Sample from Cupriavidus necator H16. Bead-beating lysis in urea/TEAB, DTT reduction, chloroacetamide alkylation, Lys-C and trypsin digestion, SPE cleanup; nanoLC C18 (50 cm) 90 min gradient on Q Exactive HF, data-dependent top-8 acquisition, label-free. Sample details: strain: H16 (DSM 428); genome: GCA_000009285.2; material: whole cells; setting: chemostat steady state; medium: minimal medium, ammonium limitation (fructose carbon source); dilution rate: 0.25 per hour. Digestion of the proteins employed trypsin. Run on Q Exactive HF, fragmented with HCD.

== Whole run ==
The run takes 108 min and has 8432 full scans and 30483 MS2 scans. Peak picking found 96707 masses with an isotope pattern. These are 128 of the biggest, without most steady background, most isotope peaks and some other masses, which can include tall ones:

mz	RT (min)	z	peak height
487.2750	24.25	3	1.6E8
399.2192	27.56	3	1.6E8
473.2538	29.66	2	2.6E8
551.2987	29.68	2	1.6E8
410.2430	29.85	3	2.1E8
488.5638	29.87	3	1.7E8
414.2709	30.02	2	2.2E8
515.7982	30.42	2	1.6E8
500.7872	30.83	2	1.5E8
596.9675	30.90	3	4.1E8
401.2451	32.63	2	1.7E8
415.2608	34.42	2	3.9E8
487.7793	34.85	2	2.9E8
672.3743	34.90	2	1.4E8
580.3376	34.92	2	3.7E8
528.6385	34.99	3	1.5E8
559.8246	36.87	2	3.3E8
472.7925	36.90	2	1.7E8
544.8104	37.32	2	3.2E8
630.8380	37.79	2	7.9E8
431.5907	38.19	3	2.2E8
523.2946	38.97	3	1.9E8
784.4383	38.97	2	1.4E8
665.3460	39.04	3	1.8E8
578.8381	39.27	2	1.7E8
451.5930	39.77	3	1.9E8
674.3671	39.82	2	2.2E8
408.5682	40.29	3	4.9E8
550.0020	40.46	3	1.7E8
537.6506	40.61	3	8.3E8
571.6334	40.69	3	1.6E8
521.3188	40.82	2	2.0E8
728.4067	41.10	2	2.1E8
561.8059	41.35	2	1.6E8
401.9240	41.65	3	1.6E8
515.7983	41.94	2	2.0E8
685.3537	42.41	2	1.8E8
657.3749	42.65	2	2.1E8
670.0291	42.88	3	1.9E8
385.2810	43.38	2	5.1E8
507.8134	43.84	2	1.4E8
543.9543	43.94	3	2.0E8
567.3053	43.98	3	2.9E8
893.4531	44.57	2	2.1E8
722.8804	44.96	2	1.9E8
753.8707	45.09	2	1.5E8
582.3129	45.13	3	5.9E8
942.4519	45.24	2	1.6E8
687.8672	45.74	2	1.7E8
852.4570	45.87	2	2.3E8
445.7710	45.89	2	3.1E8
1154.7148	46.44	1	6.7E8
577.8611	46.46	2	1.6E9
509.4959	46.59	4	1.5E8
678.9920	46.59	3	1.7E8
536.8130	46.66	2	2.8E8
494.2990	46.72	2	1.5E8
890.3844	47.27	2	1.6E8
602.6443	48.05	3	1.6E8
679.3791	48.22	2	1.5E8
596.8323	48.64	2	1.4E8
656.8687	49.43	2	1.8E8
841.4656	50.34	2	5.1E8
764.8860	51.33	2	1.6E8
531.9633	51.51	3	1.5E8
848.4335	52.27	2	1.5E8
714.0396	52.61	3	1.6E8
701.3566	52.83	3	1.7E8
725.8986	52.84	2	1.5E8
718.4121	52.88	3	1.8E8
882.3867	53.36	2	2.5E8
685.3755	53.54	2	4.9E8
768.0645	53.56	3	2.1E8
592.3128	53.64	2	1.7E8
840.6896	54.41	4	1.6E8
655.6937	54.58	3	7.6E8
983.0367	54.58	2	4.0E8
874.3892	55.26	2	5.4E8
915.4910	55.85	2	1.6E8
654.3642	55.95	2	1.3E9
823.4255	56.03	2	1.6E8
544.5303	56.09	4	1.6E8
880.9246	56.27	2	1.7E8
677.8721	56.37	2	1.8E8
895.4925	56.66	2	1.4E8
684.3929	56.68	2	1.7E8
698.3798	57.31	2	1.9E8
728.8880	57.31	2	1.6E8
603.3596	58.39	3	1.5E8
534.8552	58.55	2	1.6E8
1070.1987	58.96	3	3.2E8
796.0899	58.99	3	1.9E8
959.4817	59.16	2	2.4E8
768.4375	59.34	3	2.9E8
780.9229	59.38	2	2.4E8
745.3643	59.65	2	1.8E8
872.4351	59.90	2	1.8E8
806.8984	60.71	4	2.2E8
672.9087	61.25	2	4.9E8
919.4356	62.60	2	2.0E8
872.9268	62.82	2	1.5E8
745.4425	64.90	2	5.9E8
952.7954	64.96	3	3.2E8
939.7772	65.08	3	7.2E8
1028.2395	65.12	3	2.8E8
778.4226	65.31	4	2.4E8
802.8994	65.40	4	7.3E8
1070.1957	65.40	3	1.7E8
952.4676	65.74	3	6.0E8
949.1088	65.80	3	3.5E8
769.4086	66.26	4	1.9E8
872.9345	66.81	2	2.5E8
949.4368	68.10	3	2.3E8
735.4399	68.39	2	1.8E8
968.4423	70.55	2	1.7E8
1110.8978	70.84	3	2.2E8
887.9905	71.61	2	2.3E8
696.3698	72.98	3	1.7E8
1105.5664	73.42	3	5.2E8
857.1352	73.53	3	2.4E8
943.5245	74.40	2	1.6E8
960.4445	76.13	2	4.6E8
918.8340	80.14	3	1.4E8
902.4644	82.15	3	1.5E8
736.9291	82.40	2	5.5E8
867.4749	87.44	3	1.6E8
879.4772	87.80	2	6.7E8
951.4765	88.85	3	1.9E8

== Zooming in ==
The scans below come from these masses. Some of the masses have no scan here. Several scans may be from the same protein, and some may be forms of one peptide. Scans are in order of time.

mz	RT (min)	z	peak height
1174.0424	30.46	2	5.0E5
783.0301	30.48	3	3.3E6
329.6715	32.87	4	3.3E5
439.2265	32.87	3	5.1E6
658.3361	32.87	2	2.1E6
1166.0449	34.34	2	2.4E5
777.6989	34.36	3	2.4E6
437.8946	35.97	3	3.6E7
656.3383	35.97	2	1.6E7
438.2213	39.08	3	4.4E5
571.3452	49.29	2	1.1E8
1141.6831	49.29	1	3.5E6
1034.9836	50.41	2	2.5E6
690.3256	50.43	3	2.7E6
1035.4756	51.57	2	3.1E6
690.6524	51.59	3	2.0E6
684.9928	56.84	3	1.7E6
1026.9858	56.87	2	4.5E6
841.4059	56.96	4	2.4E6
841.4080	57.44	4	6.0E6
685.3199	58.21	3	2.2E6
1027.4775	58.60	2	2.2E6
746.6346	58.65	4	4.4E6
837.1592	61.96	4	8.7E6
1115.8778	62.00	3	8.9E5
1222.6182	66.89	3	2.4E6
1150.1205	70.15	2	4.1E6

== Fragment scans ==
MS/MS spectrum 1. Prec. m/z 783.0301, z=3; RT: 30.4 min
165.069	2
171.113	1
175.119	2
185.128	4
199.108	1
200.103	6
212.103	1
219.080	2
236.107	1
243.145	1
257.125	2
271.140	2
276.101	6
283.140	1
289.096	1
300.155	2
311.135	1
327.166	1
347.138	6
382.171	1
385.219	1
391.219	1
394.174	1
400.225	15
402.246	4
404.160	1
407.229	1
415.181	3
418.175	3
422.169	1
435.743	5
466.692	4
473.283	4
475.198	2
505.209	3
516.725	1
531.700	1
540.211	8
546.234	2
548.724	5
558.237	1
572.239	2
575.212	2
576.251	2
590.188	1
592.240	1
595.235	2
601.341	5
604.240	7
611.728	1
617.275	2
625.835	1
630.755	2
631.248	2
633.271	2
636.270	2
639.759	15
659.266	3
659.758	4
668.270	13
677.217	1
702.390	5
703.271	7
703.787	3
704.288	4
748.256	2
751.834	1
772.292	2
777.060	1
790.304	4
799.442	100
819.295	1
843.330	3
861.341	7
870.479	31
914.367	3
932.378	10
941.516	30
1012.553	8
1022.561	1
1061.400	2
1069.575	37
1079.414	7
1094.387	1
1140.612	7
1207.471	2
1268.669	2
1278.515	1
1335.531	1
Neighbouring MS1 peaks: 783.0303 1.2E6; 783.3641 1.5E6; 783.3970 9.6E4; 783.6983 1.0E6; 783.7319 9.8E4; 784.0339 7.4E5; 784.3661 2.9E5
Annotated peaks: int(GL) = 171.11; y1 = 175.12; b2 = 185.13; int(PT) = 199.11; int(QA) = 200.10; int(AM[Oxidation]) = 219.08; int(QAG) = 257.13; int(AGAA) = 271.14; int(M[Oxidation]Q) = 276.10; int(C[Carbamidomethyl]Q) = 289.10; b3 = 300.16; int(PTQ) = 327.17; int(AM[Oxidation]Q) = 347.14; y4-NH3 = 385.22; y8-H2O²⁺ = 391.22; y8²⁺ = 400.23; y4 = 402.25; int(M[Oxidation]QAG) = 404.16; b4 = 415.18; int(AAM[Oxidation]Q) = 418.18; y9²⁺ = 435.74; y5 = 473.28; b5 = 575.21; y6 = 601.34; y14-H2O²⁺ = 625.84; y7 = 702.39; b6 = 703.27; b7-H2O = 772.29; b7 = 790.30; y8 = 799.44; b8-H2O = 843.33; b8 = 861.34; y9 = 870.48; b9-H2O = 914.37; b9 = 932.38; y10 = 941.52; y11 = 1012.55; b10-H2O = 1061.40; y12 = 1069.58; b10 = 1079.41; y13 = 1140.61; b11 = 1207.47; y14 = 1268.67; b12 = 1278.52; b13 = 1335.53
Suggested sequence: LADDC[Carbamidomethyl]QSAAM[Oxidation]QAGAAAPTQAGGLR
Probability: 99%
Competing matches: none
Protein: Hypothetical membrane associated protein (H16_A2637, Q0K8F2)

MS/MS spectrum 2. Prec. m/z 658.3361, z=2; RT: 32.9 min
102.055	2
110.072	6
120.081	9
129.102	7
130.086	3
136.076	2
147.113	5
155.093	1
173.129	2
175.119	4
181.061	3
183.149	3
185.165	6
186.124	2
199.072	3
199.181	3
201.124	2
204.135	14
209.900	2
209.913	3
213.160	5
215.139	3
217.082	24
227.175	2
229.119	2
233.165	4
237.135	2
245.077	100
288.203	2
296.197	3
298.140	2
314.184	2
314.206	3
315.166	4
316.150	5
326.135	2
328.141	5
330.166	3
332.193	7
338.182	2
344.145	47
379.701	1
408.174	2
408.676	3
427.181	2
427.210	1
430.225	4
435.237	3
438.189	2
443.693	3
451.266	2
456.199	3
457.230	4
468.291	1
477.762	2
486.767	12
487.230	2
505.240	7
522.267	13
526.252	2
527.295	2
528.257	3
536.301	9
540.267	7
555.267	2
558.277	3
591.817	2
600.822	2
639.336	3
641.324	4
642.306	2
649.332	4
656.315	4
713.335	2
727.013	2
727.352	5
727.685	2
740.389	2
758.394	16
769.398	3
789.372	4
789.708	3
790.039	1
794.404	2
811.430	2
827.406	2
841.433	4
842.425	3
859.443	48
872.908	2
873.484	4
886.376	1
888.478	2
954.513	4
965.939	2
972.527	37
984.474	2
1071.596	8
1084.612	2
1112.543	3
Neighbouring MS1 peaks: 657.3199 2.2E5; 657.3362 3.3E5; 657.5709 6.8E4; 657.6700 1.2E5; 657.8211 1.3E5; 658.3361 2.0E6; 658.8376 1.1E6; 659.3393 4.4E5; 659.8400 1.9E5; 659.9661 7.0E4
Annotated peaks: imm(E) = 102.06; imm(H) = 110.07; y1-H2O = 129.10; y1-NH3 = 130.09; y1 = 147.11; int(TV-CO) = 173.13; int(VL-CO) = 185.17; y2-H2O = 186.12; int(TV) = 201.12; y2 = 204.14; int(VL) = 213.16; int(LT) = 215.14; a2 = 217.08; int(EV) = 229.12; int(VH) = 237.14; b2 = 245.08; int(VLT-H2O) = 296.20; y3-H2O = 314.18; int(VLT) = 314.21; y3-NH3 = 315.17; a3 = 316.15; b3-H2O = 326.14; int(HW[Trp->Kynurenin]) = 328.14; y5²⁺ = 330.17; y3 = 332.19; int(TVH) = 338.18; b3 = 344.15; y6²⁺ = 379.70; int(VHW[Trp->Kynurenin]) = 427.21; y7²⁺ = 430.23; int(LTVH) = 451.27; int(HW[Trp->Kynurenin]Q) = 456.20; b4 = 457.23; y8-H2O²⁺ = 477.76; y8²⁺ = 486.77; y4-NH3 = 505.24; y4 = 522.27; y9-H2O²⁺ = 527.30; int(TVHW[Trp->Kynurenin]) = 528.26; y9²⁺ = 536.30; b5-H2O = 540.27; int(VHW[Trp->Kynurenin]Q) = 555.27; b5 = 558.28; y10-H2O²⁺ = 591.82; y10²⁺ = 600.82; b6-H2O = 639.34; precursor-H2O²⁺ = 649.33; y6 = 758.39; b7 = 794.40; y7-H2O = 841.43; y7 = 859.44; y8-H2O = 954.51; y8 = 972.53; b8 = 984.47; y9 = 1071.60; b9 = 1112.54
Suggested sequence: DEVLTVHW[Trp->Kynurenin]QGK
Probability: 90%
Competing matches: none
Protein: Hypothetical membrane associated protein (H16_A2637, Q0K8F2)

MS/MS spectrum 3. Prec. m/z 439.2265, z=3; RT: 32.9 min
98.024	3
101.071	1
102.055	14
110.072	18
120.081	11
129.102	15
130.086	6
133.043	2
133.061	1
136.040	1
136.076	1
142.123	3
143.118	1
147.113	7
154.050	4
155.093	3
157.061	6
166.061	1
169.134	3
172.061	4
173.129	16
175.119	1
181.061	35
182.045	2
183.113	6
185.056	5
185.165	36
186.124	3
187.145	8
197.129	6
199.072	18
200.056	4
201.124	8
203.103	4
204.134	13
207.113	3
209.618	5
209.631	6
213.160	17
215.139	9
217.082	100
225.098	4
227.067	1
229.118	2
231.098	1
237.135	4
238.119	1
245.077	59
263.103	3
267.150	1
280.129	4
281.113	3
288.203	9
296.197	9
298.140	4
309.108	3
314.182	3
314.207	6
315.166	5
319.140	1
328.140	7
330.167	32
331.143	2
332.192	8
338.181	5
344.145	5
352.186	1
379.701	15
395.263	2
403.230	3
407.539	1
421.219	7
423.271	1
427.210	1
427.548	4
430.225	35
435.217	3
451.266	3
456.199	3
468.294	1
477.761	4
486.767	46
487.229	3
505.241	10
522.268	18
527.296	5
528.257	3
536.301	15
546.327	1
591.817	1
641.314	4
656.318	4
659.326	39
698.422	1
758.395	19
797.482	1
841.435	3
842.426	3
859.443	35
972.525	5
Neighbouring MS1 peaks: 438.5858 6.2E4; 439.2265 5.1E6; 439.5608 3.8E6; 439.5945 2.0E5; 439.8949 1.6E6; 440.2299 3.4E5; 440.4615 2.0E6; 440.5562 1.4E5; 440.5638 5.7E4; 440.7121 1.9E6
Same neutral mass as scan 2, in a different charge state and at about the same time. Recurring here: that scan's y5²⁺, y6, y6²⁺, y7, y7²⁺, y8, y8²⁺ and y9²⁺.
Annotated peaks: imm(Q) = 101.07; imm(E) = 102.06; imm(H) = 110.07; y1-H2O = 129.10; y1-NH3 = 130.09; y1 = 147.11; int(TV-CO) = 173.13; int(TV-H2O) = 183.11; int(VL-CO) = 185.17; y2-H2O = 186.12; int(LT-CO) = 187.15; int(LT-H2O) = 197.13; int(TV) = 201.12; y2 = 204.13; int(VL) = 213.16; int(LT) = 215.14; a2 = 217.08; b2-H2O = 227.07; int(EV) = 229.12; int(VH) = 237.14; b2 = 245.08; int(VLT-H2O) = 296.20; y3-H2O = 314.18; int(VLT) = 314.21; y3-NH3 = 315.17; int(W[Trp->Kynurenin]Q) = 319.14; int(HW[Trp->Kynurenin]) = 328.14; y5²⁺ = 330.17; y3 = 332.19; int(TVH) = 338.18; b3 = 344.15; y6²⁺ = 379.70; y7-H2O²⁺ = 421.22; int(VHW[Trp->Kynurenin]) = 427.21; y7²⁺ = 430.23; int(LTVH) = 451.27; int(HW[Trp->Kynurenin]Q) = 456.20; y8-H2O²⁺ = 477.76; y8²⁺ = 486.77; y4-NH3 = 505.24; y4 = 522.27; y9-H2O²⁺ = 527.30; int(TVHW[Trp->Kynurenin]) = 528.26; y9²⁺ = 536.30; y10-H2O²⁺ = 591.82; y5 = 659.33; y6 = 758.40; y7-H2O = 841.44; y7 = 859.44; y8 = 972.53
Suggested sequence: DEVLTVHW[Trp->Kynurenin]QGK
Probability: 90%
Competing matches: none
Protein: Hypothetical membrane associated protein (H16_A2637, Q0K8F2)

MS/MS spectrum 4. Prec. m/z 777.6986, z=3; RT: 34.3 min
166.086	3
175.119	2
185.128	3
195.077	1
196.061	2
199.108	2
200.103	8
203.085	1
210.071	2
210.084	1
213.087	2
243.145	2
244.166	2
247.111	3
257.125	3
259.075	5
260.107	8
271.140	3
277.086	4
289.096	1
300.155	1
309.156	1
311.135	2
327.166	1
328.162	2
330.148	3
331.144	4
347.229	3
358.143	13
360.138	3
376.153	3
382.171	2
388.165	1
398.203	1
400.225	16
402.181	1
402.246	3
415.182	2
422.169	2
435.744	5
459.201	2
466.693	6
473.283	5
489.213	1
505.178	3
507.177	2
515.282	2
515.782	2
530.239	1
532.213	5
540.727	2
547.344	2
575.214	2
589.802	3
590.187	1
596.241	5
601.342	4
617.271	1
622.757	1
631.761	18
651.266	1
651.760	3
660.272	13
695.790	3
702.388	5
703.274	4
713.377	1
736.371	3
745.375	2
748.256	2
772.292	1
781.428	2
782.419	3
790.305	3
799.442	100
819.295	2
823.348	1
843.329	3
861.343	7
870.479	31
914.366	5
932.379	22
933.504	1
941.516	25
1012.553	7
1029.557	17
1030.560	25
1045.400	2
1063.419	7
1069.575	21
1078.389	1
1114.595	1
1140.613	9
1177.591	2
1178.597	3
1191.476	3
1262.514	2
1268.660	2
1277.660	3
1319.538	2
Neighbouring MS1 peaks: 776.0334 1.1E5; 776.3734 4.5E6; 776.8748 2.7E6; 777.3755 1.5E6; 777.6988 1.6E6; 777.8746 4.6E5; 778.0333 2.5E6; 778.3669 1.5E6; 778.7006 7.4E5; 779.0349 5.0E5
Against scan 1, this peptide measures about 15.99 Da lighter. Shared peaks include that scan's y8²⁺, y9, y9²⁺, y10, y11, y12, y13 and y14. Shifted by that mass: that scan's b10 to 1063.42, b11 to 1191.48, b12 to 1262.51, b13 to 1319.54.
Annotated peaks: y1 = 175.12; b2 = 185.13; int(PT) = 199.11; int(QA) = 200.10; int(AM) = 203.09; int(QAG) = 257.13; int(MQ) = 260.11; int(AGAA) = 271.14; int(C[Carbamidomethyl]Q) = 289.10; b3 = 300.16; int(PTQ-H2O) = 309.16; int(PTQ) = 327.17; int(QAGA) = 328.16; int(AMQ) = 331.14; int(MQAG) = 388.17; int(APTQ) = 398.20; y8²⁺ = 400.23; int(AAMQ) = 402.18; y4 = 402.25; b4 = 415.18; y9²⁺ = 435.74; y5 = 473.28; b5 = 575.21; y6 = 601.34; y7 = 702.39; b6 = 703.27; b7-H2O = 772.29; y8-H2O = 781.43; y8-NH3 = 782.42; b7 = 790.31; y8 = 799.44; b8-H2O = 843.33; b8 = 861.34; y9 = 870.48; b9-H2O = 914.37; b9 = 932.38; y10 = 941.52; y11 = 1012.55; b10-H2O = 1045.40; b10 = 1063.42; y12 = 1069.58; y13 = 1140.61; b11 = 1191.48; b12 = 1262.51; y14 = 1268.66; b13 = 1319.54
Suggested sequence: LADDC[Carbamidomethyl]QSAAMQAGAAAPTQAGGLR
Probability: 99%
Competing matches: none
Protein: Hypothetical membrane associated protein (H16_A2637, Q0K8F2)
Another precursor seems to contribute: EM[Oxidation]VM[Oxidation]PGDNVSITVK, 2+, precursor 776.37. Ions: b2 = 277.09; y3 = 347.23; b3 = 376.15; y5 = 547.34; y10 = 1029.56

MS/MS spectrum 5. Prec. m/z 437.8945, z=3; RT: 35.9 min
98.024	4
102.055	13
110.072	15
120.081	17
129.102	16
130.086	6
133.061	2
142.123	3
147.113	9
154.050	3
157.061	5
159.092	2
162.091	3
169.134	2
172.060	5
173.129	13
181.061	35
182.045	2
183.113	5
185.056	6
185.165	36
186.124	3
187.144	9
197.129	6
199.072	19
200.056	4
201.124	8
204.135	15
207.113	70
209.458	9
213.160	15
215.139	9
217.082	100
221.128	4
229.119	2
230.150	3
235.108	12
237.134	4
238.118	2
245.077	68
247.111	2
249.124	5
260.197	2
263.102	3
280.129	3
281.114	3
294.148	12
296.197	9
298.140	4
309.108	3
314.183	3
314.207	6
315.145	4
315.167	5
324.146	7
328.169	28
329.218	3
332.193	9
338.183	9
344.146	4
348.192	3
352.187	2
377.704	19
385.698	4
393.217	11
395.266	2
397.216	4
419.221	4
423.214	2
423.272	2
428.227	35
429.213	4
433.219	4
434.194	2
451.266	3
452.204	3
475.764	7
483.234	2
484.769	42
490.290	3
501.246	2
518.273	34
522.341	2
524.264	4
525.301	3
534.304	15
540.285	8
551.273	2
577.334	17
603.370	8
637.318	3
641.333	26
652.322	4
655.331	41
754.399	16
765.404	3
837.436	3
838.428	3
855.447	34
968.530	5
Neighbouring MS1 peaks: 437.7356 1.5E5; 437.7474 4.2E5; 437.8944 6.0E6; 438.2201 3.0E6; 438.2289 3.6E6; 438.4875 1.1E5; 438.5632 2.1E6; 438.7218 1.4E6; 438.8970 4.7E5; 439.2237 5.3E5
Relative to scan 2, the neutral mass is about 4.00 Da lighter. The peaks in common include scan 2's b2, b3, y1, y2 and y3. Shifted by that mass, divided by the ion's charge: scan 2's y4 to 518.27, y5²⁺ to 328.17, y6 to 754.40, y6²⁺ to 377.70, y7 to 855.45.
Annotated peaks: imm(E) = 102.06; imm(H) = 110.07; y1-H2O = 129.10; y1-NH3 = 130.09; y1 = 147.11; imm(W) = 159.09; int(TV-CO) = 173.13; int(TV-H2O) = 183.11; int(VL-CO) = 185.17; y2-H2O = 186.12; int(LT-CO) = 187.14; int(LT-H2O) = 197.13; int(TV) = 201.12; y2 = 204.14; int(VL) = 213.16; int(LT) = 215.14; a2 = 217.08; int(EV) = 229.12; int(VH) = 237.13; b2 = 245.08; int(VLT-H2O) = 296.20; y3-H2O = 314.18; int(VLT) = 314.21; int(WQ) = 315.15; y3-NH3 = 315.17; int(HW) = 324.15; y5²⁺ = 328.17; y3 = 332.19; int(TVH) = 338.18; b3 = 344.15; y6²⁺ = 377.70; y7-H2O²⁺ = 419.22; int(VHW) = 423.21; y7²⁺ = 428.23; int(LTVH) = 451.27; int(HWQ) = 452.20; y8-H2O²⁺ = 475.76; y8²⁺ = 484.77; y4-NH3 = 501.25; y4 = 518.27; int(TVHW) = 524.26; y9-H2O²⁺ = 525.30; y9²⁺ = 534.30; int(VHWQ) = 551.27; y5 = 655.33; y6 = 754.40; y7-H2O = 837.44; y7-NH3 = 838.43; y7 = 855.45; y8 = 968.53
Suggested sequence: DEVLTVHWQGK
Probability: 99%
Competing matches: none
Protein: Hypothetical membrane associated protein (H16_A2637, Q0K8F2)

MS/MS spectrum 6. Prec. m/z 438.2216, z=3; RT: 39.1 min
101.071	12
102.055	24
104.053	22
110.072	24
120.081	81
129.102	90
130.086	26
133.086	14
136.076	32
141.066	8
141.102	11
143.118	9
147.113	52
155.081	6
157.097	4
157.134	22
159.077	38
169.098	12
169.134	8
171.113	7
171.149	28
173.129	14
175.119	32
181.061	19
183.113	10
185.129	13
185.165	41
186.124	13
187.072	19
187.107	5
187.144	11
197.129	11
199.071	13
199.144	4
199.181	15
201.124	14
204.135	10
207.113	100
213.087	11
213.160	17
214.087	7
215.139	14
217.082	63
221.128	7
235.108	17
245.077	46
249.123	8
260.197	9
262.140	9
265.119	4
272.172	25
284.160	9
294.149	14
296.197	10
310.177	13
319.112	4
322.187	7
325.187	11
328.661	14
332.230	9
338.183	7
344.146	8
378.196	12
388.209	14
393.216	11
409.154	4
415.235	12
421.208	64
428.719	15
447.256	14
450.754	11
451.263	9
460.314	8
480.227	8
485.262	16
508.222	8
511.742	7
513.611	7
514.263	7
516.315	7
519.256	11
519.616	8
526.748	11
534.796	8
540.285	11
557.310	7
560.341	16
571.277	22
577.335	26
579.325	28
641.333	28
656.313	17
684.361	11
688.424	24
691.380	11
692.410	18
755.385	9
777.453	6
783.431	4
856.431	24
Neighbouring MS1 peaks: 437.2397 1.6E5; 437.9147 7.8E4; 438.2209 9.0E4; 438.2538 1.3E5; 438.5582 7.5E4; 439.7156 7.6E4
Compared with scan 5, this peptide measures about 0.98 Da heavier. Recurring here: that scan's b2, b3, y1 and y2. Shifted by that mass, divided by the ion's charge: scan 5's y4 to 519.26, y5 to 656.31, y5²⁺ to 328.66, y6 to 755.39, y6²⁺ to 378.20.
Annotated peaks: imm(E) = 102.06; imm(H) = 110.07; y1-H2O = 129.10; y1-NH3 = 130.09; y1 = 147.11; y2-H2O = 186.12; y2-NH3 = 187.11; y2 = 204.14; a2 = 217.08; b2 = 245.08; y5²⁺ = 328.66; int(TVH) = 338.18; b3 = 344.15; y6²⁺ = 378.20; y7²⁺ = 428.72; int(LTVH) = 451.26; y8²⁺ = 485.26; y4 = 519.26; y9²⁺ = 534.80; y5 = 656.31; y6 = 755.39; y7 = 856.43
Suggested sequence: DEVLTVHWQ[Deamidated]GK
Probability: 98%
Competing matches: none
Protein: Hypothetical membrane associated protein (H16_A2637, Q0K8F2)

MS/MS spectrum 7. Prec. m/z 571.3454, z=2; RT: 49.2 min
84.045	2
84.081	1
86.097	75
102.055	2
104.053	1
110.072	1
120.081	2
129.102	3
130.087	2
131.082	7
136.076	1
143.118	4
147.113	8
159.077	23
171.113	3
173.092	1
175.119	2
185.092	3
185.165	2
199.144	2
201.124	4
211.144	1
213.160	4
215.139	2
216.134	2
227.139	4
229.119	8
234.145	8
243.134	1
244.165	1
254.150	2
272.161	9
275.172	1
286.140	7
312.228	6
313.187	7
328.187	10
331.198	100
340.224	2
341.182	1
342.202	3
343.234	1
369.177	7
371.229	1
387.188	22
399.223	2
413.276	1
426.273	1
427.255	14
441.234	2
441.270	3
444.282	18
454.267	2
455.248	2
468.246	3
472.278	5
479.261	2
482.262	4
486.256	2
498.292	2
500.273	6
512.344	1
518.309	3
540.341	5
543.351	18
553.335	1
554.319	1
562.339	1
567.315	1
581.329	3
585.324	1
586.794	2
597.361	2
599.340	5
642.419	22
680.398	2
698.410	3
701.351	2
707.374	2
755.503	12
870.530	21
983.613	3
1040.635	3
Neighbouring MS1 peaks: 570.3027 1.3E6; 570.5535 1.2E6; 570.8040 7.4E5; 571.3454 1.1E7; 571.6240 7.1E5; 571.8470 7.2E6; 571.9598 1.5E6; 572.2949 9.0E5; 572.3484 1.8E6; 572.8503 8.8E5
Annotated peaks: imm(K-NH3) = 84.08; imm(L/I) = 86.10; y1-H2O = 129.10; y1-NH3 = 130.09; a2 = 131.08; int(GL-CO) = 143.12; y1 = 147.11; b2 = 159.08; int(GL) = 171.11; int(PS) = 185.09; int(LV-CO) = 185.17; int(VV) = 199.14; int(LD-CO) = 201.12; int(IP) = 211.14; int(LV) = 213.16; y2-H2O = 216.13; int(LD) = 229.12; y2 = 234.15; a3 = 244.17; b3-H2O = 254.15; b3 = 272.16; int(GLD) = 286.14; int(LVV) = 312.23; y3-H2O = 313.19; int(DLV) = 328.19; y3 = 331.20; int(LDL) = 342.20; b4-H2O = 369.18; b4 = 387.19; int(GLDL) = 399.22; y4-H2O = 426.27; y4-NH3 = 427.26; int(LDLV) = 441.27; y4 = 444.28; a5 = 472.28; b5-H2O = 482.26; b5 = 500.27; y5 = 543.35; precursor-H2O²⁺ = 562.34; b6-H2O = 581.33; b6 = 599.34; y6 = 642.42; b7-H2O = 680.40; b7 = 698.41; y7 = 755.50; y8 = 870.53; y9 = 983.61; y10 = 1040.64
Suggested sequence: TGLDLVVIPSK
Probability: 99%
Competing matches: none
Protein: Hypothetical membrane associated protein (H16_A2637, Q0K8F2)

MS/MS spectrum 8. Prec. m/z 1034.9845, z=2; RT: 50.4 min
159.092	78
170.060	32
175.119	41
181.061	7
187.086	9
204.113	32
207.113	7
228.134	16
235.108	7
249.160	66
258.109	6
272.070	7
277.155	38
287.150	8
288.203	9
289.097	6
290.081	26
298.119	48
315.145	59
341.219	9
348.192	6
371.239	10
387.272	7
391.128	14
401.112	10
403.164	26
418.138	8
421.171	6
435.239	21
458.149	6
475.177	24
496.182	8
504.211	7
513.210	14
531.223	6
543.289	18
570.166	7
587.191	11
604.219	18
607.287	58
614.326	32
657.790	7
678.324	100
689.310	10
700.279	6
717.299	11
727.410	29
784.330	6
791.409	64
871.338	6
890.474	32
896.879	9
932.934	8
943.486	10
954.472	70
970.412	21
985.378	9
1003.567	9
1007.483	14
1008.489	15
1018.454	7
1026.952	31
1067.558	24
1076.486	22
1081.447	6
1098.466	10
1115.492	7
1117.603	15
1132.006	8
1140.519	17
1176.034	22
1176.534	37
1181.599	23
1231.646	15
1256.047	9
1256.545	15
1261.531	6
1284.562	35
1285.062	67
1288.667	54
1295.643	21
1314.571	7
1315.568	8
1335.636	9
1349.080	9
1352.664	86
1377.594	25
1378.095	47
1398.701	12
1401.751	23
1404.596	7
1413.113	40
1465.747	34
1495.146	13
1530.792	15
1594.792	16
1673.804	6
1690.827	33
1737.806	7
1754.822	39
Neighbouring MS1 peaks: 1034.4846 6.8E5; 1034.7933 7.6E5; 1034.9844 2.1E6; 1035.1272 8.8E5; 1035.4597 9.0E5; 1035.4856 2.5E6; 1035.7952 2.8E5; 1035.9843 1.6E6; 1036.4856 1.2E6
Annotated peaks: imm(W) = 159.09; y1 = 175.12; int(NL) = 228.13; int(LY-CO) = 249.16; int(C[Carbamidomethyl]E-H2O) = 272.07; int(LY) = 277.16; a2 = 287.15; y2 = 288.20; int(QC[Carbamidomethyl]) = 289.10; int(C[Carbamidomethyl]E) = 290.08; b2-NH3 = 298.12; b2 = 315.15; int(YIA) = 348.19; y3-CH4SO = 371.24; int(AGDM[Oxidation]) = 391.13; int(C[Carbamidomethyl]EL) = 403.16; int(QC[Carbamidomethyl]E) = 418.14; y3 = 435.24; b3-NH3 = 458.15; b3 = 475.18; int(QC[Carbamidomethyl]EL) = 531.22; y5-CH4SO = 543.29; b4-NH3 = 587.19; b4 = 604.22; y5 = 607.29; y6-CH4SO = 614.33; y6 = 678.32; a5 = 689.31; b5-NH3 = 700.28; b5 = 717.30; y7-CH4SO = 727.41; y7 = 791.41; b7-NH3 = 871.34; y8-CH4SO = 890.47; y16-H2O²⁺ = 932.93; y8 = 954.47; b8-NH3 = 985.38; y9 = 1067.56; b9-NH3 = 1098.47; b9 = 1115.49; y10-CH4SO = 1117.60; y10 = 1181.60; y11-CH4SO = 1231.65; b10-NH3 = 1261.53; y12-CH4SO = 1288.67; y11 = 1295.64; y12-NH3 = 1335.64; y12 = 1352.66; y13-CH4SO = 1401.75; y13 = 1465.75; y14-CH4SO = 1530.79; y14 = 1594.79; y15-CH4SO = 1690.83; y15-NH3 = 1737.81; y15 = 1754.82
Suggested sequence: WQC[Carbamidomethyl]ELGNNLYIAGDM[Oxidation]LR
Probability: 99%
Competing matches: none
Protein: Hypothetical membrane associated protein (H16_A2637, Q0K8F2)

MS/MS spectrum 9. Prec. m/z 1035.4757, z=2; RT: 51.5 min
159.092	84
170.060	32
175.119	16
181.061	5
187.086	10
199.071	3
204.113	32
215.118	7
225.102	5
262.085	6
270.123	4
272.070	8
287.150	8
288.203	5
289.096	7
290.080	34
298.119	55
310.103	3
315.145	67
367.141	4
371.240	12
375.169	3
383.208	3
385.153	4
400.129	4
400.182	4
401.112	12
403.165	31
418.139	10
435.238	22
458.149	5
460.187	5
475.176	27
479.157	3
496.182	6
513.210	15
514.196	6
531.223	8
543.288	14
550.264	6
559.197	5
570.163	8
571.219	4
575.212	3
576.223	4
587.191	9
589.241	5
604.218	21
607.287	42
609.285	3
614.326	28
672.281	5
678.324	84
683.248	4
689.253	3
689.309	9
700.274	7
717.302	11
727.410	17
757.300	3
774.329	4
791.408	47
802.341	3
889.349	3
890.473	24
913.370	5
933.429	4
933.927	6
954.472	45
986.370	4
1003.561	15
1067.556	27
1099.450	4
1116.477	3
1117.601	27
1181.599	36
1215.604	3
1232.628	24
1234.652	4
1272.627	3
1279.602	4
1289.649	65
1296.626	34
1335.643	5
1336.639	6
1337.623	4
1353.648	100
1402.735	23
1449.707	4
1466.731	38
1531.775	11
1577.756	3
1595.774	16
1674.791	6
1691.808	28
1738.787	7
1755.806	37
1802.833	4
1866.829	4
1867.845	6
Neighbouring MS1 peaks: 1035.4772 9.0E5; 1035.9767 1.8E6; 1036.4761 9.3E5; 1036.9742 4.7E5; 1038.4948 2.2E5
Against scan 8, the neutral mass is about 0.98 Da heavier. Recurring here: that scan's y2, y3, y5, y6, y7, y8, y9 and y10. Shifted by that mass: that scan's b9 to 1116.48, y11 to 1296.63, y12 to 1353.65, y13 to 1466.73, y14 to 1595.77.
Annotated peaks: imm(W) = 159.09; y1 = 175.12; int(C[Carbamidomethyl]E-CO) = 262.09; int(C[Carbamidomethyl]E-H2O) = 272.07; a2 = 287.15; y2 = 288.20; int(QC[Carbamidomethyl]) = 289.10; int(C[Carbamidomethyl]E) = 290.08; b2-NH3 = 298.12; b2 = 315.15; y3-CH4SO = 371.24; int(C[Carbamidomethyl]EL-H2O) = 385.15; int(QC[Carbamidomethyl]E-H2O) = 400.13; int(LGN[Deamidated]N) = 400.18; int(C[Carbamidomethyl]EL) = 403.17; int(QC[Carbamidomethyl]E) = 418.14; y3 = 435.24; b3-NH3 = 458.15; int(C[Carbamidomethyl]ELG) = 460.19; b3 = 475.18; int(QC[Carbamidomethyl]EL) = 531.22; y5-CH4SO = 543.29; y4 = 550.26; a4 = 576.22; b4-NH3 = 587.19; b4 = 604.22; y5 = 607.29; y6-CH4SO = 614.33; y6 = 678.32; a5 = 689.31; b5-NH3 = 700.27; b5 = 717.30; y7-CH4SO = 727.41; b6-NH3 = 757.30; b6 = 774.33; y7 = 791.41; b7 = 889.35; y8-CH4SO = 890.47; y16-H2O²⁺ = 933.43; y16-NH3²⁺ = 933.93; y8 = 954.47; b8-NH3 = 986.37; y9-CH4SO = 1003.56; y9 = 1067.56; b9-NH3 = 1099.45; b9 = 1116.48; y10-CH4SO = 1117.60; y10 = 1181.60; y11-CH4SO = 1232.63; y11-NH3 = 1279.60; y12-CH4SO = 1289.65; y11 = 1296.63; y12-H2O = 1335.64; y12-H2O isotope = 1336.64; y12 = 1353.65; y13-CH4SO = 1402.74; y13-NH3 = 1449.71; y13 = 1466.73; y14-CH4SO = 1531.78; y14-H2O = 1577.76; y14 = 1595.77; y15-CH4SO = 1691.81; y15-NH3 = 1738.79; y15 = 1755.81; y16-NH3 = 1866.83; y16-NH3 isotope = 1867.85
Suggested sequence: WQC[Carbamidomethyl]ELGN[Deamidated]NLYIAGDM[Oxidation]LR
Probability: 99%
Competing matches: none
Protein: Hypothetical membrane associated protein (H16_A2637, Q0K8F2)

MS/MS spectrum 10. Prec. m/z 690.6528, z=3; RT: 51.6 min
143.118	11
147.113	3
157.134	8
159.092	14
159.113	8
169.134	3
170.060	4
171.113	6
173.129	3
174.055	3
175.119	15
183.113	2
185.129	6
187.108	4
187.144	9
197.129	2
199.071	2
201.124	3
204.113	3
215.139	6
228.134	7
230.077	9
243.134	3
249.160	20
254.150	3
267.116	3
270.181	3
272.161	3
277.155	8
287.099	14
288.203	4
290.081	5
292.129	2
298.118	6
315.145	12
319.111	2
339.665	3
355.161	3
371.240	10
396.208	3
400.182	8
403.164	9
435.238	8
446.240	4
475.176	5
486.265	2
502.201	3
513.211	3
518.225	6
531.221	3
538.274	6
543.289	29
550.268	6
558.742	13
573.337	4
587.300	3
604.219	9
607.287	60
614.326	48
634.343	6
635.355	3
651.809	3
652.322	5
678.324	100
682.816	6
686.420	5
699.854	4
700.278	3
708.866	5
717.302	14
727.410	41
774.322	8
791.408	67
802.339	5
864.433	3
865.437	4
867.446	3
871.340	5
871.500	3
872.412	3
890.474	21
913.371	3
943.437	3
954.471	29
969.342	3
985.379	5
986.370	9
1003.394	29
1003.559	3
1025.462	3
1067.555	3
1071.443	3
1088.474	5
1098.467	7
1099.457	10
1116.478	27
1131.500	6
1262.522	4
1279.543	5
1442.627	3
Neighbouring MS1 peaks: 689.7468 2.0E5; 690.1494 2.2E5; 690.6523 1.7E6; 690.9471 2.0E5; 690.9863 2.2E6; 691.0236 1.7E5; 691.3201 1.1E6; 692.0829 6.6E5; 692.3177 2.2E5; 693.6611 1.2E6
Same neutral mass as scan 9, in a different charge state and at about the same time. A modification may sit on another residue here, which would move the fragments between the two sites. Recurring here: scan 9's y2, y3, y4, y5, y6, y7, y8 and y9.
Annotated peaks: int(LG-CO) = 143.12; int(IA-CO) = 157.13; imm(W) = 159.09; int(LG) = 171.11; y1 = 175.12; int(IA) = 185.13; int(EL-CO) = 215.14; int(NN[Deamidated]) = 230.08; int(EL) = 243.13; int(LY-CO) = 249.16; int(LY) = 277.16; int(GNN[Deamidated]) = 287.10; y2 = 288.20; int(C[Carbamidomethyl]E) = 290.08; b2-NH3 = 298.12; b2 = 315.15; y6²⁺ = 339.67; y3-CH4SO = 371.24; y7²⁺ = 396.21; int(LGNN[Deamidated]) = 400.18; int(C[Carbamidomethyl]EL) = 403.16; y3 = 435.24; b3 = 475.18; y4-CH4SO = 486.27; int(QC[Carbamidomethyl]EL) = 531.22; y5-CH4SO = 543.29; y4 = 550.27; b4 = 604.22; y5 = 607.29; y6-CH4SO = 614.33; y6 = 678.32; b5-NH3 = 700.28; b5 = 717.30; y7-CH4SO = 727.41; b6 = 774.32; y7 = 791.41; b7-NH3 = 871.34; y8-CH4SO = 890.47; y8 = 954.47; b8-H2O = 985.38; b8-NH3 = 986.37; b8 = 1003.39; y9-CH4SO = 1003.56; y9 = 1067.56; b9-H2O = 1098.47; b9-NH3 = 1099.46; b9 = 1116.48; b10-NH3 = 1262.52; b10 = 1279.54
Suggested sequence: WQC[Carbamidomethyl]ELGNN[Deamidated]LYIAGDM[Oxidation]LR
Probability: 75%
Competing matches: WQC[Carbamidomethyl]ELGN[Deamidated]NLYIAGDM[Oxidation]LR - 25%
Too few site-determining ions to place the modification firmly.
Protein: Hypothetical membrane associated protein (H16_A2637, Q0K8F2)

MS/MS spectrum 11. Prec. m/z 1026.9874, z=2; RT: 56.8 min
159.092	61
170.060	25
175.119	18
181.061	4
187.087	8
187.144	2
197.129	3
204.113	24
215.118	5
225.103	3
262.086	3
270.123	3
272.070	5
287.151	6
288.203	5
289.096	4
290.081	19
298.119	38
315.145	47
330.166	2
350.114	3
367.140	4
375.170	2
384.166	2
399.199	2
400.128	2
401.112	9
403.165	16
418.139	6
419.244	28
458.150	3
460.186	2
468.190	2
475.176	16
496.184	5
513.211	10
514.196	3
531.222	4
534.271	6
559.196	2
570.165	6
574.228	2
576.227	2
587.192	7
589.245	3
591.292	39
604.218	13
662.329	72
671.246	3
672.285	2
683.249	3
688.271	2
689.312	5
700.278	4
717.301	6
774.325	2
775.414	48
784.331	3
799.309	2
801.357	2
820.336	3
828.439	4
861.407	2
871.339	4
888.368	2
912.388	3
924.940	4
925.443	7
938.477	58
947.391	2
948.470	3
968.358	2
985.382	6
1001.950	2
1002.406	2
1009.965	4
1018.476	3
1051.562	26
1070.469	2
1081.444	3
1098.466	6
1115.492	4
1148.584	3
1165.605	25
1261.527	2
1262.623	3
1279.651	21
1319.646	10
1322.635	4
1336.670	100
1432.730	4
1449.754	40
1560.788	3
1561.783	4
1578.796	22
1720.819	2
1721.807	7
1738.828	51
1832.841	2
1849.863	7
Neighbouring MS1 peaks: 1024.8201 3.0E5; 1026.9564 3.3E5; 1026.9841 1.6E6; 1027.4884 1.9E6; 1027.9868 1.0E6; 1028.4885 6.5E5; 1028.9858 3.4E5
Against scan 8, the neutral mass is about 15.99 Da lighter. The peaks in common include that scan's b2, b3, b4, b5, b9, y1 and y2. Shifted by that mass: that scan's y3 to 419.24, y5 to 591.29, y6 to 662.33, y7 to 775.41, y8 to 938.48.
Annotated peaks: imm(W) = 159.09; y1 = 175.12; int(C[Carbamidomethyl]E-CO) = 262.09; int(C[Carbamidomethyl]E-H2O) = 272.07; a2 = 287.15; y2 = 288.20; int(QC[Carbamidomethyl]) = 289.10; int(C[Carbamidomethyl]E) = 290.08; b2-NH3 = 298.12; b2 = 315.15; int(LGNN) = 399.20; int(QC[Carbamidomethyl]E-H2O) = 400.13; int(C[Carbamidomethyl]EL) = 403.17; int(QC[Carbamidomethyl]E) = 418.14; y3 = 419.24; b3-NH3 = 458.15; int(C[Carbamidomethyl]ELG) = 460.19; b3 = 475.18; int(QC[Carbamidomethyl]EL) = 531.22; y4 = 534.27; a4 = 576.23; b4-NH3 = 587.19; y5 = 591.29; b4 = 604.22; y6 = 662.33; a5 = 689.31; b5-NH3 = 700.28; b5 = 717.30; b6 = 774.33; y7 = 775.41; y15-NH3²⁺ = 861.41; b7-NH3 = 871.34; b7 = 888.37; y16-H2O²⁺ = 924.94; y16-H2O²⁺ isotope = 925.44; y8 = 938.48; b8-NH3 = 985.38; b8 = 1002.41; precursor-NH3²⁺ = 1018.48; y9 = 1051.56; b9-NH3 = 1098.47; b9 = 1115.49; y10-NH3 = 1148.58; y10 = 1165.61; b10-NH3 = 1261.53; y11-NH3 = 1262.62; y11 = 1279.65; y12-NH3 = 1319.65; y12 = 1336.67; y13-NH3 = 1432.73; y13 = 1449.75; y14-H2O = 1560.79; y14-H2O isotope = 1561.78; y14 = 1578.80; y15-H2O = 1720.82; y15-NH3 = 1721.81; y15 = 1738.83; y16-NH3 = 1849.86
Suggested sequence: WQC[Carbamidomethyl]ELGNNLYIAGDMLR
Probability: 99%
Competing matches: none
Protein: Hypothetical membrane associated protein (H16_A2637, Q0K8F2)

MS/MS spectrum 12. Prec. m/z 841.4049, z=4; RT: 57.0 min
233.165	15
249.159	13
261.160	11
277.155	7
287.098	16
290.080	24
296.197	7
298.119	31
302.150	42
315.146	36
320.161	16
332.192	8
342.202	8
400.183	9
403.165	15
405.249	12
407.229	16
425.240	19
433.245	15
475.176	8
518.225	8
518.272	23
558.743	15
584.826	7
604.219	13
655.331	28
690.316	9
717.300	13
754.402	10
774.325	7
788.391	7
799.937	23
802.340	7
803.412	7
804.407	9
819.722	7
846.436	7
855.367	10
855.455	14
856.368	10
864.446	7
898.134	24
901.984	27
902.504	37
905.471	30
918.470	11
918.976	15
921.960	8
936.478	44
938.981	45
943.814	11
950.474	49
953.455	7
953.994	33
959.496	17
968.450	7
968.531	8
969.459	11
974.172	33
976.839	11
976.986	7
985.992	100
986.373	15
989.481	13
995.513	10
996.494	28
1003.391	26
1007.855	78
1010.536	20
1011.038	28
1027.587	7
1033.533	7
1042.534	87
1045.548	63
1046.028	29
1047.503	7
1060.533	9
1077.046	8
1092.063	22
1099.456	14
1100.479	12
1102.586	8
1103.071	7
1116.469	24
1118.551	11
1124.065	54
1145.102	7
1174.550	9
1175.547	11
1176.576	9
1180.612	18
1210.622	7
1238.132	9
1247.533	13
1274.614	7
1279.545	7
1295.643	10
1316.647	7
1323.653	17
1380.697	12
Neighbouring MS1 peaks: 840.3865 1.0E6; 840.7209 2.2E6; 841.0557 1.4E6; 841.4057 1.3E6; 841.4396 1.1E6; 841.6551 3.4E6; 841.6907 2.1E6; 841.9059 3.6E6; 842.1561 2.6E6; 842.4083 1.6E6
Against scan 9, this peptide measures about 1292.65 Da heavier. Recurring here: scan 9's b2, b3, b4, b5, b6 and b9.
Annotated peaks: int(GNN[Deamidated]) = 287.10; b2-NH3 = 298.12; b2 = 315.15; y3 = 332.19; int(EVL) = 342.20; int(LGNN[Deamidated]) = 400.18; int(C[Carbamidomethyl]EL) = 403.17; b3 = 475.18; y4 = 518.27; b4 = 604.22; y5 = 655.33; b5 = 717.30; y6 = 754.40; b6 = 774.33; y7 = 855.46; y14²⁺ = 864.45; y16-CH4SO²⁺ = 918.47; y16-CH4SO²⁺ isotope = 918.98; y15²⁺ = 921.96; y16²⁺ = 950.47; y17-CH4SO²⁺ = 953.99; y8 = 968.53; y17-H2O²⁺ = 976.99; y17²⁺ = 985.99; b8-NH3 = 986.37; b8 = 1003.39; y18-CH4SO²⁺ = 1010.54; y18-CH4SO²⁺ isotope = 1011.04; y18-H2O²⁺ = 1033.53; y18²⁺ = 1042.53; y19-CH4SO²⁺ = 1092.06; b9-NH3 = 1099.46; b9 = 1116.47; y19²⁺ = 1124.07; y20²⁺ = 1180.61; y21²⁺ = 1238.13; b10 = 1279.55; y23²⁺ = 1323.65
Suggested sequence: WQC[Carbamidomethyl]ELGNN[Deamidated]LYIAGDM[Oxidation]LRDEVLTVHWQGK
Probability: 60%
Competing matches: WQC[Carbamidomethyl]ELGN[Deamidated]NLYIAGDM[Oxidation]LRDEVLTVHWQGK - 40%
Too few site-determining ions to place the modification firmly.
Protein: Hypothetical membrane associated protein (H16_A2637, Q0K8F2)

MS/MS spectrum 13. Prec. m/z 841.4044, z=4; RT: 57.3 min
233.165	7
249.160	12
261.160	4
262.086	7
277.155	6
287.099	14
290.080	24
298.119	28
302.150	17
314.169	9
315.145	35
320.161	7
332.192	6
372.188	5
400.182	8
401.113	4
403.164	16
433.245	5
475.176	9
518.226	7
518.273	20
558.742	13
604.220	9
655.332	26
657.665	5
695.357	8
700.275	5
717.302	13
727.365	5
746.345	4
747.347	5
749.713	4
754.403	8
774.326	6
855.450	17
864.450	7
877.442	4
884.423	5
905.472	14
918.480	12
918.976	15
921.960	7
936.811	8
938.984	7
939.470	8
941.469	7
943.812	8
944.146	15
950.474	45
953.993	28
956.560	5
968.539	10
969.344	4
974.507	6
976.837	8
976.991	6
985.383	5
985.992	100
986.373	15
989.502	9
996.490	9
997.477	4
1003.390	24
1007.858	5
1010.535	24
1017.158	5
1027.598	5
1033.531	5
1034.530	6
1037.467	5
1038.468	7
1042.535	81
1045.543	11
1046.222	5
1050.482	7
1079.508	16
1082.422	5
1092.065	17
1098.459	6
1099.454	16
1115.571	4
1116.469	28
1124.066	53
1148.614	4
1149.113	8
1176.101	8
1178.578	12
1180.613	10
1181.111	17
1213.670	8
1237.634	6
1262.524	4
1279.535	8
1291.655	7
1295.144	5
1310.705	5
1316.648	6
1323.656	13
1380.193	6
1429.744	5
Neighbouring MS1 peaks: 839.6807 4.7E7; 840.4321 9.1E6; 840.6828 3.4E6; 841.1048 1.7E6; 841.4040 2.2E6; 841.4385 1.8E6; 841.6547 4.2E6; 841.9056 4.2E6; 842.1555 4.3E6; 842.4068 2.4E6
Against scan 9, the neutral mass is about 1292.65 Da heavier. Shared peaks include scan 9's b2, b3, b4, b5, b6 and b9.
Annotated peaks: int(LY-CO) = 249.16; int(C[Carbamidomethyl]E-CO) = 262.09; int(LY) = 277.16; int(GN[Deamidated]N) = 287.10; int(C[Carbamidomethyl]E) = 290.08; b2-NH3 = 298.12; b2 = 315.15; y3 = 332.19; int(LGN[Deamidated]N) = 400.18; int(C[Carbamidomethyl]EL) = 403.16; b3 = 475.18; y4 = 518.27; b4 = 604.22; y5 = 655.33; y17³⁺ = 657.67; y18³⁺ = 695.36; b5-NH3 = 700.28; b5 = 717.30; y19³⁺ = 749.71; y6 = 754.40; b6 = 774.33; y7 = 855.45; y14²⁺ = 864.45; y16-CH4SO²⁺ = 918.48; y16-CH4SO²⁺ isotope = 918.98; y15²⁺ = 921.96; y16-H2O²⁺ = 941.47; y16²⁺ = 950.47; y17-CH4SO²⁺ = 953.99; y8 = 968.54; y17-H2O²⁺ = 976.99; b8-H2O = 985.38; y17²⁺ = 985.99; b8-NH3 = 986.37; b8 = 1003.39; y18-CH4SO²⁺ = 1010.54; y18-H2O²⁺ = 1033.53; y18²⁺ = 1042.54; y19-CH4SO²⁺ = 1092.07; b9-H2O = 1098.46; b9-NH3 = 1099.45; b9 = 1116.47; y19²⁺ = 1124.07; y20-CH4SO²⁺ = 1148.61; y20-CH4SO²⁺ isotope = 1149.11; y20²⁺ = 1180.61; y20²⁺ isotope = 1181.11; y21²⁺ = 1237.63; b10-NH3 = 1262.52; b10 = 1279.54; y23-CH4SO²⁺ = 1291.66; y22²⁺ = 1295.14; y23²⁺ = 1323.66; y24²⁺ = 1380.19
Suggested sequence: WQC[Carbamidomethyl]ELGN[Deamidated]NLYIAGDM[Oxidation]LRDEVLTVHWQGK
Probability: 80%
Competing matches: WQC[Carbamidomethyl]ELGNN[Deamidated]LYIAGDM[Oxidation]LRDEVLTVHWQGK - 20%
Too few site-determining ions to place the modification firmly.
Protein: Hypothetical membrane associated protein (H16_A2637, Q0K8F2)

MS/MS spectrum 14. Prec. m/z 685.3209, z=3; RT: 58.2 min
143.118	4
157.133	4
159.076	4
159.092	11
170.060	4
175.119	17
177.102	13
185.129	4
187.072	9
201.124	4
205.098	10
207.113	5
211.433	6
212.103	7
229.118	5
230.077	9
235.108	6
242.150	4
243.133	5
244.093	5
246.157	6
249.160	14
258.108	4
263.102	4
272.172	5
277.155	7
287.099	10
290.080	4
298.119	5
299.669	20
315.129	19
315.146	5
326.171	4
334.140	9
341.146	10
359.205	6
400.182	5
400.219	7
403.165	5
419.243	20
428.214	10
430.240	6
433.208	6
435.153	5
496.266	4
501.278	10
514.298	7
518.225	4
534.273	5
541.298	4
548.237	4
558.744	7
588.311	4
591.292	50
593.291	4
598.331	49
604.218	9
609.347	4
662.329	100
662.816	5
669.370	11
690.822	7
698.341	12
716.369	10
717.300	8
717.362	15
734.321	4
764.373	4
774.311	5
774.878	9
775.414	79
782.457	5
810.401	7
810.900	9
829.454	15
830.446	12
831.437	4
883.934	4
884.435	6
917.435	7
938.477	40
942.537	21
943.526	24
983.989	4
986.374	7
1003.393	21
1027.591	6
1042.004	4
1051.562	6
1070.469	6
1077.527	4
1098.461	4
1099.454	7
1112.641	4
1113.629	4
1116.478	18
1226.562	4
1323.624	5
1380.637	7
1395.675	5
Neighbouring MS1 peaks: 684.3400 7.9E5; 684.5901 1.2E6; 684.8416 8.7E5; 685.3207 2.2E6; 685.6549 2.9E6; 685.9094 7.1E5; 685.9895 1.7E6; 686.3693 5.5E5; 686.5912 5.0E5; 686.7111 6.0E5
Relative to scan 11, this peptide measures about 0.98 Da heavier. Shared peaks include scan 11's y1, y3, y4, y5, y6, y7, y8 and y9. Shifted by that mass: that scan's b8 to 1003.39, b9 to 1116.48.
Annotated peaks: int(IA-CO) = 157.13; imm(W) = 159.09; y1 = 175.12; int(IA) = 185.13; int(N[Deamidated]N) = 230.08; int(IAG) = 242.15; int(EL) = 243.13; int(AGD) = 244.09; int(LY-CO) = 249.16; int(LY) = 277.16; int(GN[Deamidated]N) = 287.10; int(C[Carbamidomethyl]E) = 290.08; b2-NH3 = 298.12; b2 = 315.15; int(LGN[Deamidated]N) = 400.18; int(C[Carbamidomethyl]EL) = 403.17; y3 = 419.24; y4 = 534.27; y5 = 591.29; b4 = 604.22; y6 = 662.33; b5 = 717.30; y13-NH3²⁺ = 717.36; y7 = 775.41; y8 = 938.48; b8-NH3 = 986.37; b8 = 1003.39; y9 = 1051.56; b9-H2O = 1098.46; b9-NH3 = 1099.45; b9 = 1116.48
Suggested sequence: WQC[Carbamidomethyl]ELGN[Deamidated]NLYIAGDMLR
Probability: 60%
Competing matches: WQC[Carbamidomethyl]ELGNN[Deamidated]LYIAGDMLR - 35%
Too few site-determining ions to place the modification firmly.
Protein: Hypothetical membrane associated protein (H16_A2637, Q0K8F2)

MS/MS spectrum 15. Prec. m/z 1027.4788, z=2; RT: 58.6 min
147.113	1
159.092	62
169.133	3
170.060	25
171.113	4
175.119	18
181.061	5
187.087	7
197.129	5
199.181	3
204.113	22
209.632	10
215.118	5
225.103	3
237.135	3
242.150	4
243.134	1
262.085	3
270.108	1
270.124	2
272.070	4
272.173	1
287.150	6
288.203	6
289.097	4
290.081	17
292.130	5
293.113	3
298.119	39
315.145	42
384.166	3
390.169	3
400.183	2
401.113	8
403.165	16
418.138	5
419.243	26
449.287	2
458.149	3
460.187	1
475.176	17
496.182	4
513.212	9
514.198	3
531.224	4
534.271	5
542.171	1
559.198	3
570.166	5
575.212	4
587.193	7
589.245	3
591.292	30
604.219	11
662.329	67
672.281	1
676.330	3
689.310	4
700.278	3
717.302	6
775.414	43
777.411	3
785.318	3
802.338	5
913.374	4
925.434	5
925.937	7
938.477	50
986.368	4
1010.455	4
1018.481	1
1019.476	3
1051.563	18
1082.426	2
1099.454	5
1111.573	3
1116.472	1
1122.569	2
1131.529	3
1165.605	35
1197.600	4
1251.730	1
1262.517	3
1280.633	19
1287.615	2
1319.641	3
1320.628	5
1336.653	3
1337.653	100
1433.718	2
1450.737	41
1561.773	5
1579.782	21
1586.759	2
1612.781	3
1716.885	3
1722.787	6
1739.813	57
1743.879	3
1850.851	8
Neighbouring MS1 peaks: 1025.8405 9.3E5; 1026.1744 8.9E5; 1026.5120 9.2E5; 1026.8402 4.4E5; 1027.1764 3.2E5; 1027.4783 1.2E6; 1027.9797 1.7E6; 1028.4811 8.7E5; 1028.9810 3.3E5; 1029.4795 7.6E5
Compared with scan 11, this peptide measures about 0.98 Da heavier. Recurring here: scan 11's y3, y4, y5, y6, y7, y8, y9 and y10. Moved by the same mass: that scan's b9 to 1116.47, y11 to 1280.63, y12 to 1337.65, y13 to 1450.74, y14 to 1579.78.
Annotated peaks: imm(W) = 159.09; int(LG) = 171.11; y1 = 175.12; int(IAG) = 242.15; int(EL) = 243.13; int(C[Carbamidomethyl]E-CO) = 262.09; int(C[Carbamidomethyl]E-H2O) = 272.07; a2 = 287.15; y2 = 288.20; int(QC[Carbamidomethyl]) = 289.10; int(C[Carbamidomethyl]E) = 290.08; b2-NH3 = 298.12; b2 = 315.15; int(LGN[Deamidated]N) = 400.18; int(C[Carbamidomethyl]EL) = 403.17; int(QC[Carbamidomethyl]E) = 418.14; y3 = 419.24; b3-NH3 = 458.15; int(C[Carbamidomethyl]ELG) = 460.19; b3 = 475.18; int(QC[Carbamidomethyl]EL) = 531.22; y4 = 534.27; b4-NH3 = 587.19; y5 = 591.29; b4 = 604.22; y6 = 662.33; a5 = 689.31; b5-NH3 = 700.28; b5 = 717.30; y7 = 775.41; y16-H2O²⁺ = 925.43; y16-H2O²⁺ isotope = 925.94; y8 = 938.48; b8-NH3 = 986.37; precursor-H2O²⁺ = 1018.48; y9 = 1051.56; b9-NH3 = 1099.45; b9 = 1116.47; y10 = 1165.61; b10-NH3 = 1262.52; y11 = 1280.63; y12-H2O = 1319.64; y12-NH3 = 1320.63; y12 = 1337.65; y13-NH3 = 1433.72; y13 = 1450.74; y14-H2O = 1561.77; y14 = 1579.78; y15-NH3 = 1722.79; y15 = 1739.81; y16-NH3 = 1850.85
Suggested sequence: WQC[Carbamidomethyl]ELGN[Deamidated]NLYIAGDMLR
Probability: 99%
Competing matches: none
Protein: Hypothetical membrane associated protein (H16_A2637, Q0K8F2)

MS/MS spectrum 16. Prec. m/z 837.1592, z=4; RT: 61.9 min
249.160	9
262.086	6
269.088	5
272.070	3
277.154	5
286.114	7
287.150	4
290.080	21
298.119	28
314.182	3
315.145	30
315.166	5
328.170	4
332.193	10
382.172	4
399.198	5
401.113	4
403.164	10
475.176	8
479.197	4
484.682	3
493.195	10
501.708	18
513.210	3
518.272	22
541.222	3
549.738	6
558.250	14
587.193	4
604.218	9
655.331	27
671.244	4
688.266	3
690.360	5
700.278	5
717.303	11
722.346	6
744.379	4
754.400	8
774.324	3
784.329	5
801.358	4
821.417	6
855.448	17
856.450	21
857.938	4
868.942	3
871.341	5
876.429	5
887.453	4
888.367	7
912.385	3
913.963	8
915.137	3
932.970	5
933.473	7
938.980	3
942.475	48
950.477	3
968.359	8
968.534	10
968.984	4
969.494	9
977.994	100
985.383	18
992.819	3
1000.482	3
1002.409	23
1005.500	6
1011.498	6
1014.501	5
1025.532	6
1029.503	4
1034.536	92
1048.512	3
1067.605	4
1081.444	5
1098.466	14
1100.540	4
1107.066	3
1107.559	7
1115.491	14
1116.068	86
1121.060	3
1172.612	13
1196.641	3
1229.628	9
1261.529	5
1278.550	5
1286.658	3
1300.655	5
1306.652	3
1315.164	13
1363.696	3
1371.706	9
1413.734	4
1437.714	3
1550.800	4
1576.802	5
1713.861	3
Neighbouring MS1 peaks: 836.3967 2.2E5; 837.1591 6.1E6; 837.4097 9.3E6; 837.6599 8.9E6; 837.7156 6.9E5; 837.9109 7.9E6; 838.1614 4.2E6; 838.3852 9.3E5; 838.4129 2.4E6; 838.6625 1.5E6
Compared with scan 11, the neutral mass is about 1292.65 Da heavier. Shared peaks include that scan's b2, b3, b4, b5, b6, b7, b8 and b9.
Annotated peaks: int(LY-CO) = 249.16; int(C[Carbamidomethyl]E-CO) = 262.09; int(C[Carbamidomethyl]E-H2O) = 272.07; int(LY) = 277.15; int(GNN) = 286.11; a2 = 287.15; int(C[Carbamidomethyl]E) = 290.08; b2-NH3 = 298.12; y3-H2O = 314.18; b2 = 315.15; y3-NH3 = 315.17; y5²⁺ = 328.17; y3 = 332.19; int(LGNN) = 399.20; int(C[Carbamidomethyl]EL) = 403.16; b3 = 475.18; y4 = 518.27; b4-NH3 = 587.19; b4 = 604.22; y5 = 655.33; b5-NH3 = 700.28; b5 = 717.30; y19³⁺ = 744.38; y6 = 754.40; b6 = 774.32; y7 = 855.45; y14²⁺ = 856.45; b7-NH3 = 871.34; b7 = 888.37; y15²⁺ = 913.96; y16-H2O²⁺ = 933.47; y16²⁺ = 942.48; y8 = 968.53; y17-H2O²⁺ = 968.98; y17-H2O²⁺ isotope = 969.49; y17²⁺ = 977.99; b8-NH3 = 985.38; b8 = 1002.41; y18-H2O²⁺ = 1025.53; y18²⁺ = 1034.54; y9 = 1067.61; b9-NH3 = 1098.47; y19-H2O²⁺ = 1107.07; y19-NH3²⁺ = 1107.56; b9 = 1115.49; y19²⁺ = 1116.07; y20²⁺ = 1172.61; y10 = 1196.64; y21²⁺ = 1229.63; b10-NH3 = 1261.53; b10 = 1278.55; y22²⁺ = 1286.66; y23-NH3²⁺ = 1306.65; y23²⁺ = 1315.16; y24²⁺ = 1371.71
Suggested sequence: WQC[Carbamidomethyl]ELGNNLYIAGDMLRDEVLTVHWQGK
Probability: 99%
Competing matches: none
Protein: Hypothetical membrane associated protein (H16_A2637, Q0K8F2)

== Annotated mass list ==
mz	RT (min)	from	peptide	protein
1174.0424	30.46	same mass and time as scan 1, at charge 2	LADDC[Carbamidomethyl]QSAAM[Oxidation]QAGAAAPTQAGGLR	Hypothetical membrane associated protein (Q0K8F2)
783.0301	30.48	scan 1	LADDC[Carbamidomethyl]QSAAM[Oxidation]QAGAAAPTQAGGLR	Hypothetical membrane associated protein (Q0K8F2)
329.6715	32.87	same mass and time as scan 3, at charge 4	DEVLTVHW[Trp->Kynurenin]QGK	Hypothetical membrane associated protein (Q0K8F2)
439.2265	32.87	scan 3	DEVLTVHW[Trp->Kynurenin]QGK	Hypothetical membrane associated protein (Q0K8F2)
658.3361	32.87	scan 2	DEVLTVHW[Trp->Kynurenin]QGK	Hypothetical membrane associated protein (Q0K8F2)
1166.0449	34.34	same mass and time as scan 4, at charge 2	LADDC[Carbamidomethyl]QSAAMQAGAAAPTQAGGLR	Hypothetical membrane associated protein (Q0K8F2)
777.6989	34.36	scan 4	LADDC[Carbamidomethyl]QSAAMQAGAAAPTQAGGLR	Hypothetical membrane associated protein (Q0K8F2)
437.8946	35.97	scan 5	DEVLTVHWQGK	Hypothetical membrane associated protein (Q0K8F2)
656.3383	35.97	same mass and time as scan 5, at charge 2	DEVLTVHWQGK	Hypothetical membrane associated protein (Q0K8F2)
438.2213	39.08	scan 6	DEVLTVHWQ[Deamidated]GK	Hypothetical membrane associated protein (Q0K8F2)
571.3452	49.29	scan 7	TGLDLVVIPSK	Hypothetical membrane associated protein (Q0K8F2)
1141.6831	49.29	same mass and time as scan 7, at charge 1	TGLDLVVIPSK	Hypothetical membrane associated protein (Q0K8F2)
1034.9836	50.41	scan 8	WQC[Carbamidomethyl]ELGNNLYIAGDM[Oxidation]LR	Hypothetical membrane associated protein (Q0K8F2)
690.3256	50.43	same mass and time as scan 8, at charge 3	WQC[Carbamidomethyl]ELGNNLYIAGDM[Oxidation]LR	Hypothetical membrane associated protein (Q0K8F2)
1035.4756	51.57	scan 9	WQC[Carbamidomethyl]ELGN[Deamidated]NLYIAGDM[Oxidation]LR	Hypothetical membrane associated protein (Q0K8F2)
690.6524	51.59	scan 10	WQC[Carbamidomethyl]ELGNN[Deamidated]LYIAGDM[Oxidation]LR (site uncertain)	Hypothetical membrane associated protein (Q0K8F2)
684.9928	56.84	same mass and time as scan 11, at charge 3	WQC[Carbamidomethyl]ELGNNLYIAGDMLR	Hypothetical membrane associated protein (Q0K8F2)
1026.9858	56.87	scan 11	WQC[Carbamidomethyl]ELGNNLYIAGDMLR	Hypothetical membrane associated protein (Q0K8F2)
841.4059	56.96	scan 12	WQC[Carbamidomethyl]ELGNN[Deamidated]LYIAGDM[Oxidation]LRDEVLTVHWQGK (site uncertain)	Hypothetical membrane associated protein (Q0K8F2)
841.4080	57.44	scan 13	WQC[Carbamidomethyl]ELGN[Deamidated]NLYIAGDM[Oxidation]LRDEVLTVHWQGK (site uncertain)	Hypothetical membrane associated protein (Q0K8F2)
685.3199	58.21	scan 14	WQC[Carbamidomethyl]ELGN[Deamidated]NLYIAGDMLR (site uncertain)	Hypothetical membrane associated protein (Q0K8F2)
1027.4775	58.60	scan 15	WQC[Carbamidomethyl]ELGN[Deamidated]NLYIAGDMLR	Hypothetical membrane associated protein (Q0K8F2)
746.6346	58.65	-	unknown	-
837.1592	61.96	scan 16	WQC[Carbamidomethyl]ELGNNLYIAGDMLRDEVLTVHWQGK	Hypothetical membrane associated protein (Q0K8F2)
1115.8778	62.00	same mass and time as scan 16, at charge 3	WQC[Carbamidomethyl]ELGNNLYIAGDMLRDEVLTVHWQGK	Hypothetical membrane associated protein (Q0K8F2)
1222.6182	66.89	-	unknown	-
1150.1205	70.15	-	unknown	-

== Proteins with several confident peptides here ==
- Scans 1, 2, 3, 4, 5, 6, 7, 8, 9, 10, 11, 12, 13, 14, 15 and 16: 5 peptides of Hypothetical membrane associated protein (H16_A2637, Q0K8F2). These scans cover residues 62-89, 110-120 and 132-155 of its 185 residues.